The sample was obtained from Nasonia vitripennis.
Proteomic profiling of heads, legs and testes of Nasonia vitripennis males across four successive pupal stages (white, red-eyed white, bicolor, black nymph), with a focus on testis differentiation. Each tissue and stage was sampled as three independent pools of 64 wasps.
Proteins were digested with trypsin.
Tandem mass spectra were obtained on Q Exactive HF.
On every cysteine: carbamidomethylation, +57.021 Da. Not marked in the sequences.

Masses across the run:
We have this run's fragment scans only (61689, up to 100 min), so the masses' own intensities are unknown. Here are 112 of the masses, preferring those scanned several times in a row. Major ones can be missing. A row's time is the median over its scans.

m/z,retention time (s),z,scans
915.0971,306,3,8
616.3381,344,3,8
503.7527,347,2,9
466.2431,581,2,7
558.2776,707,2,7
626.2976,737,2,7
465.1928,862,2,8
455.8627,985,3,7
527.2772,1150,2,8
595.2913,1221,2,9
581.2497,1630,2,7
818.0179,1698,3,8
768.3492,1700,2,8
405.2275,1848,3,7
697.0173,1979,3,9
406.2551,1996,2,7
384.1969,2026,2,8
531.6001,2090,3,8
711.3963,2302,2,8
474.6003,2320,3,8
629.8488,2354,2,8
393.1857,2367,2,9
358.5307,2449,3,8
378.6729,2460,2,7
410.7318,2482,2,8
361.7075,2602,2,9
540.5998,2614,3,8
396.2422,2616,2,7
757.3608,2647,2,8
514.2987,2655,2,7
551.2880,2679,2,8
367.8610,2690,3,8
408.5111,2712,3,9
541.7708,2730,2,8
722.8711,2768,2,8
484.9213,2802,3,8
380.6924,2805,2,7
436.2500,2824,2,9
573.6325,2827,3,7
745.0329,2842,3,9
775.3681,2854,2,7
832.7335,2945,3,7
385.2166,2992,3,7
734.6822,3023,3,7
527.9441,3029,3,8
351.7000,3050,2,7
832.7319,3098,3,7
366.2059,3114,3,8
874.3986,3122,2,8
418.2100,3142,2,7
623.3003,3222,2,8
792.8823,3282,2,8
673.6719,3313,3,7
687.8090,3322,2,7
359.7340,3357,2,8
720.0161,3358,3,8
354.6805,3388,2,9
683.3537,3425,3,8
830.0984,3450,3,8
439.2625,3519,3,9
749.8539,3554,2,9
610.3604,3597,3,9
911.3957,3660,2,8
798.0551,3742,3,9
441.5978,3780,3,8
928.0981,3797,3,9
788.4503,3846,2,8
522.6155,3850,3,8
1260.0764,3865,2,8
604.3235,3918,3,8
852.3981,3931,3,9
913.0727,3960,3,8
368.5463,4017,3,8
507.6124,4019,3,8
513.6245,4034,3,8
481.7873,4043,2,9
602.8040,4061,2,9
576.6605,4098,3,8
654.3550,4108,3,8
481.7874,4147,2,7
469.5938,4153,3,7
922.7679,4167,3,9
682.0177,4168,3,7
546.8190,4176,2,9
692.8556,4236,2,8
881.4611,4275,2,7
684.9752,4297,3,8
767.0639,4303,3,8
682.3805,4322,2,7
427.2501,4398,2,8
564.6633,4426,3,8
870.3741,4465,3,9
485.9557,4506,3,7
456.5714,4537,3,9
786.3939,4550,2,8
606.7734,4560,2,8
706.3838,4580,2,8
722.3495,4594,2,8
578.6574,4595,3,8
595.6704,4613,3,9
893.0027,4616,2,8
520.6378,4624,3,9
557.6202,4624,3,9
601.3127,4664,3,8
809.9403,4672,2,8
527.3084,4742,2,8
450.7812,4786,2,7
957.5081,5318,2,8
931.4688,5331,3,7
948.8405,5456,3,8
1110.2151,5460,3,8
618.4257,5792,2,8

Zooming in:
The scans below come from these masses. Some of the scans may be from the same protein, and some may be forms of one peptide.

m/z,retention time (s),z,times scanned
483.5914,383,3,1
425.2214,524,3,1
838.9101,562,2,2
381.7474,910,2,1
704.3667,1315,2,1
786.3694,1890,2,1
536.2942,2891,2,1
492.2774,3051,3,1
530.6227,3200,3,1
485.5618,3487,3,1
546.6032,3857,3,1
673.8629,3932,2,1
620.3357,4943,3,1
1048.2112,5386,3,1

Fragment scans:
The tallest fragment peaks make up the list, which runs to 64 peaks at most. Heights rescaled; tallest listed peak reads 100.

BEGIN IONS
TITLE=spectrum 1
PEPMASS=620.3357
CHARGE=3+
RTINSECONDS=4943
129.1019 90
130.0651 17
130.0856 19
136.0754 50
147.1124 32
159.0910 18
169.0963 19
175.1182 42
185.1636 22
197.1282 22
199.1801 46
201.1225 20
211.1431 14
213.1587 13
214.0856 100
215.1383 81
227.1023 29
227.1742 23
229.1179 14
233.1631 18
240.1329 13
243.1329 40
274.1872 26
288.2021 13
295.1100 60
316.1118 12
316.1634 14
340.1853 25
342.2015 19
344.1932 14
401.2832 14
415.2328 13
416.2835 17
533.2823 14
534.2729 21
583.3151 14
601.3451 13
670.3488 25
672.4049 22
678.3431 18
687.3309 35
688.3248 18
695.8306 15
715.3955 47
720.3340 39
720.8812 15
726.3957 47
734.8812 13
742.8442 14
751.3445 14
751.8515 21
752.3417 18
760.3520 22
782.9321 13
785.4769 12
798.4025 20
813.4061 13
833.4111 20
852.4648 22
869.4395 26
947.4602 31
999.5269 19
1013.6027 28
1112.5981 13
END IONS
Suggested sequence: FM[Oxidation]IPEILFHPSDVGIK, probability 0.90
Protein: Actin-related protein 6 (A0A7M7G8B5)
Identified fragments: 129.1019 y1-H2O | 295.1100 b2 | 726.3957 y13++ | 715.3955 y7 | 147.1124 y1 | 852.4648 y8 | 999.5269 y9 | 130.0856 y1-NH3 | 416.2835 y4 | 344.1932 b3-CH4SO | 1112.5981 y10 | 782.9321 y14++

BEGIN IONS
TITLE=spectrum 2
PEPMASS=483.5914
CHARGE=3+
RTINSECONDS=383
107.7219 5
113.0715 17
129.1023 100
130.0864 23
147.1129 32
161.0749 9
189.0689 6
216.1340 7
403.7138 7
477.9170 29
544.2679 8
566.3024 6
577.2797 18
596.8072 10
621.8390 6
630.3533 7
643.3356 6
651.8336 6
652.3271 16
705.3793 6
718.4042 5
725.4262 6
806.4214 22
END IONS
Suggested sequence: KQESAVTKEETAK, probability 0.99
Protein: Tubulin polymerization-promoting protein homolog (A0A7M7G5M3)
Identified fragments: 129.1023 y1-H2O | 147.1129 y1 | 477.9170 parent-NH3+++ | 130.0864 y1-NH3 | 806.4214 y7 | 577.2797 y5 | 652.3271 y12-NH3++ | 596.8072 y11++ | 544.2679 b5 | 403.7138 y7++ | 643.3356 b6 | 705.3793 y6 | 651.8336 b12++

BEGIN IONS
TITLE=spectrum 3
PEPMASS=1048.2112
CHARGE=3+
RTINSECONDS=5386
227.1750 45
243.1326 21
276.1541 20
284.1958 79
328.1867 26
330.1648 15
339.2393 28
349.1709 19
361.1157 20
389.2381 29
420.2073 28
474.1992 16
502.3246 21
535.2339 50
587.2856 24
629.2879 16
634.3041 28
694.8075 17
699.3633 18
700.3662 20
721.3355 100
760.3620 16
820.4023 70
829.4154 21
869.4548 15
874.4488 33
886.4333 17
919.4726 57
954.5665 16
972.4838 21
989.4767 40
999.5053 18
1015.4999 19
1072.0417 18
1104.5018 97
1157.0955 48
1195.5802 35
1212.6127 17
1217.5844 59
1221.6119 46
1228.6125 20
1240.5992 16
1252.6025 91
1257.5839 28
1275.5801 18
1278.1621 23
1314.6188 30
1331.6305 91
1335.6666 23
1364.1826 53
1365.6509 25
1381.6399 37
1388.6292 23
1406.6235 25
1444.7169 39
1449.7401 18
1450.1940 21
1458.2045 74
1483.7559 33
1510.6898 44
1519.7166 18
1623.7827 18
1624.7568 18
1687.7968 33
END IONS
Suggested sequence: LLGMGDIEGLIDKVNELNLDDNEELLEK picked at isotope +1, probability 0.90
Protein: Signal recognition particle 54 kDa protein (A0A7M7QI41)
Identified fragments: 1104.5018 y9 | 1331.6305 y11 | 284.1958 b3 | 1458.2045 y26++ | 1217.5844 y10 | 1364.1826 y24++ | 1157.0955 y20++ | 1221.6119 y21++ | 227.1750 b2 | 989.4767 y8 | 1444.7169 y12 | 874.4488 y7 | 1687.7968 y14 | 1314.6188 y11-NH3 | 389.2381 y3 | 587.2856 b6 | 1278.1621 y22++ | 1335.6666 y23++ | 502.3246 y4 | 243.1326 int. IE | 829.4154 b8 | 700.3662 b7 | 361.1157 int. GMGD | 276.1541 y2 | 1015.4999 y17++ | 999.5053 b10 | 1072.0417 y18++ | 886.4333 b9 | 1212.6127 y21-H2O++

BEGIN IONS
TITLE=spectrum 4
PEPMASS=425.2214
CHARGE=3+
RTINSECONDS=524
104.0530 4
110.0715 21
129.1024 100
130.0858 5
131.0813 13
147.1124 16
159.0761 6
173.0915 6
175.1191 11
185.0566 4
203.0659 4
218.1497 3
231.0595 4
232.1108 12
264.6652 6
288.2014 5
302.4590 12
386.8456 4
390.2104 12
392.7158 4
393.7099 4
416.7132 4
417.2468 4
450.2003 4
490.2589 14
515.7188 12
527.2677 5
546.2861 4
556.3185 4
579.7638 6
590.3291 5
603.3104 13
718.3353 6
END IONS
Suggested sequence: RKEAADGEEIR, probability 0.90
Protein: Uncharacterized protein (A0A7M7LJU2)
Identified fragments: 603.3104 y5 | 175.1191 y1 | 718.3353 y6 | 288.2014 y2 | 417.2468 y3 | 556.3185 b5 | 546.2861 y4

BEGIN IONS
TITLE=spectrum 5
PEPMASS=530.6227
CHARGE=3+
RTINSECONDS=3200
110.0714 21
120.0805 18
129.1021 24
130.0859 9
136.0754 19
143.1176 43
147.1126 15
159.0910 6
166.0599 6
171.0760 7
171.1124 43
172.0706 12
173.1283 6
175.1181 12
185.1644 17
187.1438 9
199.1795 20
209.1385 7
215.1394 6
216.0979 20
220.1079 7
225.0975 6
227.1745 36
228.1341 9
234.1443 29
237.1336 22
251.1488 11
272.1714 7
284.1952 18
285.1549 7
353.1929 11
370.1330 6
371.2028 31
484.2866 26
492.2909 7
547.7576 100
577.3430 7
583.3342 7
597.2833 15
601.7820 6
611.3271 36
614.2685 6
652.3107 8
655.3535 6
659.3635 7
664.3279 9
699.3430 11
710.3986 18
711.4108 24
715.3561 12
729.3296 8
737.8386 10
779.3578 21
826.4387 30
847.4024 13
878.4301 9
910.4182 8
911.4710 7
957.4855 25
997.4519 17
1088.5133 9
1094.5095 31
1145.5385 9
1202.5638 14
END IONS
Suggested sequence: AVILVPSDEEFKSR, probability 0.99
Protein: Uncharacterized protein (A0A7M7LJU2)
Identified fragments: 547.7576 y9++ | 143.1176 a2 | 171.1124 b2 | 1094.5095 y9 | 120.0805 imm(F) | 284.1952 b3 | 997.4519 y8 | 597.2833 y10++ | 175.1181 y1 | 910.4182 y7
Likely co-fragmented peptide: IGNTGGMMDNILHSK [z=3] - 147.1126 y1 | 234.1443 y2 | 285.1549 b3 | 371.2028 y3 | 484.2866 y4 | 711.4108 y6 | 826.4387 y7 | 1088.5133 y9 | 1145.5385 y10 | 1202.5638 y11

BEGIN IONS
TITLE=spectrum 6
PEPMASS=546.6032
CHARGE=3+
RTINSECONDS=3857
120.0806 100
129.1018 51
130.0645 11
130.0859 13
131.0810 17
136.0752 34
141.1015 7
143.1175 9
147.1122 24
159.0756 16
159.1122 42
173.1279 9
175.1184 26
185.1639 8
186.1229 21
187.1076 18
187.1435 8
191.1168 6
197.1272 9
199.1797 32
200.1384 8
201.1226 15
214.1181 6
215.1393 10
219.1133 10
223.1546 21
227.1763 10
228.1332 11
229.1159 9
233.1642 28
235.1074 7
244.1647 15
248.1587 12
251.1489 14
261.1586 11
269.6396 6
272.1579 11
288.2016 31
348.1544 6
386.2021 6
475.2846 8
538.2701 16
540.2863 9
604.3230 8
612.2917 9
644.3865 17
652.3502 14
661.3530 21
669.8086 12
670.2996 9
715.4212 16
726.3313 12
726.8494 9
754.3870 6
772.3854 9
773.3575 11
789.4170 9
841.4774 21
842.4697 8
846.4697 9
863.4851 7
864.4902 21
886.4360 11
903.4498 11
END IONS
Suggested sequence: SVIDFDDMAGGLNKR, probability 0.99
Protein: Signal recognition particle 54 kDa protein (A0A7M7QI41)
Identified fragments: 120.0806 imm(F) | 159.1122 a2 | 175.1184 y1 | 187.1076 b2 | 644.3865 y6 | 715.4212 y7 | 669.8086 y12++ | 228.1332 int. GGL | 612.2917 y11++ | 846.4697 y8

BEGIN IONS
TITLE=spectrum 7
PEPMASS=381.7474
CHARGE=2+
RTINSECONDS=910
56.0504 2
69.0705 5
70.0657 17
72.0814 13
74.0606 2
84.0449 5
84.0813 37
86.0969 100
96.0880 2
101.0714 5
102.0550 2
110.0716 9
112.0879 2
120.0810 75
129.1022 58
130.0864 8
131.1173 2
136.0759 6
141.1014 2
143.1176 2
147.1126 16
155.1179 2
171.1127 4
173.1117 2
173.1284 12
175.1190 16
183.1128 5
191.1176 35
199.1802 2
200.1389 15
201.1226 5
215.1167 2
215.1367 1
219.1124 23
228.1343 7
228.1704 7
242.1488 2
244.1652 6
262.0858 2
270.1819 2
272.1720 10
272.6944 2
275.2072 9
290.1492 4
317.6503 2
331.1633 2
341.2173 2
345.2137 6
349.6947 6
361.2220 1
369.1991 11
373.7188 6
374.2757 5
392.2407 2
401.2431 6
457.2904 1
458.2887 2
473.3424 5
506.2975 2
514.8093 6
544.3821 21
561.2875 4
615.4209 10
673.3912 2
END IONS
Suggested sequence: FAAVVKK, probability 0.99
Protein: Signal recognition particle 54 kDa protein (A0A7M7QI41)
Identified fragments: 120.0810 imm(F) | 129.1022 y1-H2O | 84.0813 imm(K-NH3) | 191.1176 a2 | 219.1124 b2 | 544.3821 y5 | 147.1126 y1 | 72.0814 imm(V) | 615.4209 y6 | 275.2072 y2 | 130.0864 y1-NH3 | 374.2757 y3 | 473.3424 y4 | 290.1492 b3 | 242.1488 int. AAV | 341.2173 int. AAVV | 272.6944 y5++ | 270.1819 int. AVV

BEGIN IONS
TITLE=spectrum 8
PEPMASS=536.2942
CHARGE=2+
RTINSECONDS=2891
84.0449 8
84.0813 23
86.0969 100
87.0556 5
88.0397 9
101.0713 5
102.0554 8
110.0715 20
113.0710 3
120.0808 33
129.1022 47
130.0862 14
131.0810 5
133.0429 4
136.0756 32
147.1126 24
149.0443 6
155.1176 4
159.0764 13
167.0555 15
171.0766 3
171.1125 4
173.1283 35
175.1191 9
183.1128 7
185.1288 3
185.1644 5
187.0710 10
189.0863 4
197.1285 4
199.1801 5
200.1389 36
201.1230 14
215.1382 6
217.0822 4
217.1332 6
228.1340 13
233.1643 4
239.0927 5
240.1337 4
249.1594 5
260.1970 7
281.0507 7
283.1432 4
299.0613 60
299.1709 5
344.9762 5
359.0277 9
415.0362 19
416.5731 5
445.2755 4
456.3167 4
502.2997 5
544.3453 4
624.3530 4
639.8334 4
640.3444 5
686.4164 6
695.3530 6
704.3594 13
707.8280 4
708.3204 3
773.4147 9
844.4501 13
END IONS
Suggested sequence: NLANDVANLK, probability 0.99
Protein: Tubulin polymerization-promoting protein homolog (A0A7M7G5M3)
Identified fragments: 86.0969 imm(L/I) | 129.1022 y1-H2O | 200.1389 a2 | 147.1126 y1 | 84.0813 imm(K-NH3) | 130.0862 y1-NH3 | 844.4501 y8 | 228.1340 b2 | 88.0397 imm(D) | 773.4147 y7 | 260.1970 y2 | 87.0556 a1 | 299.1709 b3 | 544.3453 y5 | 445.2755 y4

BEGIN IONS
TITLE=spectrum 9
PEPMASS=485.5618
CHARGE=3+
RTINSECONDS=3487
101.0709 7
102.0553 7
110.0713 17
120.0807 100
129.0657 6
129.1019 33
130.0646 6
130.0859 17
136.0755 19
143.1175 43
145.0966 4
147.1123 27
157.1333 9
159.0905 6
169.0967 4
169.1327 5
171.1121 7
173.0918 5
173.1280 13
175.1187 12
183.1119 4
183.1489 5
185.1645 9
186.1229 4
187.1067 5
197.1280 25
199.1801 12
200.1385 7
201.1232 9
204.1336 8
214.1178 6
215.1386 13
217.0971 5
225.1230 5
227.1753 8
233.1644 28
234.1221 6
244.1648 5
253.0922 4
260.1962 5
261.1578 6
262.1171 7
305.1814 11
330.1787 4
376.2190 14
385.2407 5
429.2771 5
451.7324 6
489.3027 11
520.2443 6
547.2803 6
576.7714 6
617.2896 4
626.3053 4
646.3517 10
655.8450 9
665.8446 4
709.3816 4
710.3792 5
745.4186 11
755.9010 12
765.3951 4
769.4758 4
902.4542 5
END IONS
Suggested sequence: unassigned

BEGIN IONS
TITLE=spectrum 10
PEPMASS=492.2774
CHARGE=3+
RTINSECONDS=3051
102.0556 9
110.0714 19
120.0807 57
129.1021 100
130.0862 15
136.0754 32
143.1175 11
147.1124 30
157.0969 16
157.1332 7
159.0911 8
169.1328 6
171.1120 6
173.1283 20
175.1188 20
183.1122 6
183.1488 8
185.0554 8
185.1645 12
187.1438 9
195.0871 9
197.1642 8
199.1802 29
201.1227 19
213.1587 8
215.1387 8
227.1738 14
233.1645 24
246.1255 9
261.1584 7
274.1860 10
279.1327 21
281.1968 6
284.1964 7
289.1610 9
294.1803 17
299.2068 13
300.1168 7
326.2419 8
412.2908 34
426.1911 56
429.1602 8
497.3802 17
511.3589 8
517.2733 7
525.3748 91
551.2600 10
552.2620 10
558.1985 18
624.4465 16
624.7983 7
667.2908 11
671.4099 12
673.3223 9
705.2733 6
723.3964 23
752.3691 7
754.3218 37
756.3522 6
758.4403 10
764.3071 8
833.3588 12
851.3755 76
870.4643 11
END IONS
Suggested sequence: KAVILVPSDEEFK, probability 0.99
Protein: Uncharacterized protein (A0A7M7LJU2)
Identified fragments: 129.1021 y1-H2O | 525.3748 b5 | 851.3755 y7 | 120.0807 imm(F) | 426.1911 y7++ | 754.3218 y6 | 412.2908 b4 | 147.1124 y1 | 199.1802 int. IL-CO | 558.1985 int. PSDEE | 497.3802 a5 | 294.1803 y2 | 624.4465 b6 | 130.0862 y1-NH3 | 227.1738 int. IL | 299.2068 b3 | 833.3588 y7-H2O | 185.1645 int. VI-CO | 667.2908 y5 | 143.1175 int. AV-CO | 552.2620 y4 | 102.0556 imm(E) | 429.1602 int. PSDE | 326.2419 int. VIL | 213.1587 int. VI | 284.1964 int. AVI | 300.1168 int. PSD | 183.1122 b2-NH3 | 171.1120 int. AV | 705.2733 int. PSDEEF | 281.1968 b3-H2O

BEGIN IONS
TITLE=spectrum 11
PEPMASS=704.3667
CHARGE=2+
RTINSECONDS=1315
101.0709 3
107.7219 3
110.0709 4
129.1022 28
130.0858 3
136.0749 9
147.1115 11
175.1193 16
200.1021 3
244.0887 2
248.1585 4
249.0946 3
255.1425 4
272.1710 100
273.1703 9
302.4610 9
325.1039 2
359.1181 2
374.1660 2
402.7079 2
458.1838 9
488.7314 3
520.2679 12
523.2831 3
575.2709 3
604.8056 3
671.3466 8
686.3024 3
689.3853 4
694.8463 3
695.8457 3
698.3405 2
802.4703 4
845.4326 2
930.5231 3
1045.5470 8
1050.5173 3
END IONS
Suggested sequence: AGAYDQIKQNATK, probability 0.99
Protein: Signal recognition particle 54 kDa protein (A0A7M7QI41)
Identified fragments: 129.1022 y1-H2O | 147.1115 y1 | 136.0749 imm(Y) | 1045.5470 y9 | 248.1585 y2 | 802.4703 y7 | 689.3853 y6 | 200.1021 b3 | 695.8457 parent-NH3++ | 130.0858 y1-NH3 | 930.5231 y8 | 604.8056 y10++ | 523.2831 y9++ | 101.0709 a2

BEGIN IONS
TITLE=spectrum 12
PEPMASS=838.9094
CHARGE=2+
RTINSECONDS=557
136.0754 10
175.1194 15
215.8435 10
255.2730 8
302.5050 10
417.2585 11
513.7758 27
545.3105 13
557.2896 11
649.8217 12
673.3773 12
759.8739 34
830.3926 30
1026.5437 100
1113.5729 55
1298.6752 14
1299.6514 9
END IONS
Suggested sequence: SAGYGQSPQQQQNKR, probability 0.99
Protein: Uncharacterized protein (A0A7M7LJU2)
Identified fragments: 1026.5437 y8 | 1113.5729 y9 | 759.8739 y13++ | 830.3926 parent-NH3++ | 513.7758 y8++ | 175.1194 y1 | 1298.6752 y11 | 545.3105 y4 | 673.3773 y5 | 649.8217 y11++ | 417.2585 y3 | 557.2896 y9++ | 136.0754 imm(Y)

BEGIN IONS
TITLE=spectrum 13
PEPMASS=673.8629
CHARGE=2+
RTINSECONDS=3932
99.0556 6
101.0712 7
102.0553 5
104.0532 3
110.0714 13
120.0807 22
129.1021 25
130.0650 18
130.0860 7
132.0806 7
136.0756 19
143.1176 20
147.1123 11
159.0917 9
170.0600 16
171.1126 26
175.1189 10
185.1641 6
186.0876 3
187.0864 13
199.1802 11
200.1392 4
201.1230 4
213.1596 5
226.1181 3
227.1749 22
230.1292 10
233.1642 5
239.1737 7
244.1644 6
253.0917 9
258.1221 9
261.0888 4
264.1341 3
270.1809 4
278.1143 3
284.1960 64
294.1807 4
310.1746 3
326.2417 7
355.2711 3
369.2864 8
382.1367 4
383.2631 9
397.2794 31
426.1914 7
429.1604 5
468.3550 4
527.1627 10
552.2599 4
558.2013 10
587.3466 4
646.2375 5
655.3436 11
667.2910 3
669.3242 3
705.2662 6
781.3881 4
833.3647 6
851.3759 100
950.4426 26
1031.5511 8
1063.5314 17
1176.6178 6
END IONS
Against scan 10, the neutral mass is about 128.10 Da lighter. Recurring here: scan 10's y1, y2, y4, y5, y7 and y7++. Moved by the same mass: scan 10's b3 to 171.1126 (b2 here), b4 to 284.1960 (b3 here), b5 to 397.2794 (b4 here).
Suggested sequence: AVILVPSDEEFK, probability 0.99
Protein: Uncharacterized protein (A0A7M7LJU2)
Identified fragments: 851.3759 y7 | 284.1960 b3 | 397.2794 b4 | 171.1126 b2 | 950.4426 y8 | 129.1021 y1-H2O | 120.0807 imm(F) | 227.1749 int. IL | 143.1176 a2 | 1063.5314 y9 | 199.1802 int. IL-CO | 147.1123 y1 | 558.2013 int. PSDEE | 369.2864 a4 | 426.1914 y7++ | 130.0860 y1-NH3 | 326.2417 int. VIL | 185.1641 int. VI-CO | 833.3647 y7-H2O | 1176.6178 y10 | 705.2662 int. PSDEEF | 429.1604 int. PSDE | 213.1596 int. VI | 102.0553 imm(E) | 294.1807 y2 | 552.2599 y4 | 667.2910 y5

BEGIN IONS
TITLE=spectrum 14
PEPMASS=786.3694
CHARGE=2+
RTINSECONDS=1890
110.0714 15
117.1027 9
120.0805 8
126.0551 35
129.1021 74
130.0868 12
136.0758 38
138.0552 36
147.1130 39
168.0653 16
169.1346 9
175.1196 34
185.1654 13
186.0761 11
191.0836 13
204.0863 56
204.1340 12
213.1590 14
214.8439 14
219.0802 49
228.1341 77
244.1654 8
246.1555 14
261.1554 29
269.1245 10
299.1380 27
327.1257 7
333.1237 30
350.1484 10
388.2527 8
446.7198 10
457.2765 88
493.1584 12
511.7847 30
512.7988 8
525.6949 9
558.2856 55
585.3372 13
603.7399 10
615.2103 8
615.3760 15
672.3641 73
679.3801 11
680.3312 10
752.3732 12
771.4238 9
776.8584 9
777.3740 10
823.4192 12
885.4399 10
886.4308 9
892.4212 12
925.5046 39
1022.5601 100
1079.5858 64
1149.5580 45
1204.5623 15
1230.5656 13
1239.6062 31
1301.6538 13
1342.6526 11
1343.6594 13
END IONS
Suggested sequence: M[Oxidation]ANCGPPGVSGAPVGGK, probability 0.99
Protein: Tubulin polymerization-promoting protein homolog (A0A7M7G5M3)
Identified fragments: 1022.5601 y12 | 457.2765 y5 | 129.1021 y1-H2O | 672.3641 y8 | 1079.5858 y13 | 219.0802 b2 | 147.1130 y1 | 925.5046 y11 | 1239.6062 y14 | 333.1237 b3 | 511.7847 y12++ | 261.1554 y3 | 585.3372 y7 | 191.0836 a2 | 204.1340 y2 | 493.1584 b4 | 130.0868 y1-NH3 | 269.1245 b3-CH4SO | 777.3740 parent-H2O++ | 771.4238 y9

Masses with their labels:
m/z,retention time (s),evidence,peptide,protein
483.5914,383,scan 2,KQESAVTKEETAK,Tubulin polymerization-promoting protein homolog (A0A7M7G5M3)
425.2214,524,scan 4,RKEAADGEEIR,Uncharacterized protein (A0A7M7LJU2)
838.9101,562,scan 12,SAGYGQSPQQQQNKR,Uncharacterized protein (A0A7M7LJU2)
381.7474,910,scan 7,FAAVVKK,Signal recognition particle 54 kDa protein (A0A7M7QI41)
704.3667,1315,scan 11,AGAYDQIKQNATK,Signal recognition particle 54 kDa protein (A0A7M7QI41)
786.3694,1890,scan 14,M[Oxidation]ANCGPPGVSGAPVGGK,Tubulin polymerization-promoting protein homolog (A0A7M7G5M3)
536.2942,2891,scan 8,NLANDVANLK,Tubulin polymerization-promoting protein homolog (A0A7M7G5M3)
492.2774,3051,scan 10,KAVILVPSDEEFK,Uncharacterized protein (A0A7M7LJU2)
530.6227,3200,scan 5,AVILVPSDEEFKSR,Uncharacterized protein (A0A7M7LJU2)
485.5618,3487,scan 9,unknown,-
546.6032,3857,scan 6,SVIDFDDMAGGLNKR,Signal recognition particle 54 kDa protein (A0A7M7QI41)
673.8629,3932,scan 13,AVILVPSDEEFK,Uncharacterized protein (A0A7M7LJU2)
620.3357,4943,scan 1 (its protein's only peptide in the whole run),FM[Oxidation]IPEILFHPSDVGIK,Actin-related protein 6 (A0A7M7G8B5) (rests on one peptide)
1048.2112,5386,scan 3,LLGMGDIEGLIDKVNELNLDDNEELLEK picked at isotope +1,Signal recognition particle 54 kDa protein (A0A7M7QI41)

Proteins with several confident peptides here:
- Scans 2, 8 and 14: 3 peptides of Tubulin polymerization-promoting protein homolog (A0A7M7G5M3). These scans cover residues 8-30 and 141-157 of its 213 residues.
- Scans 3, 6, 7 and 11: 4 peptides of Signal recognition particle 54 kDa protein (A0A7M7QI41). These scans cover residues 58-72, 142-154, 294-321 and 427-433 of its 506 residues.
- Scans 4, 5, 10, 12 and 13: 5 peptides of Uncharacterized protein (A0A7M7LJU2). These scans cover residues 814-828, 832-842 and 888-902 of its 1183 residues.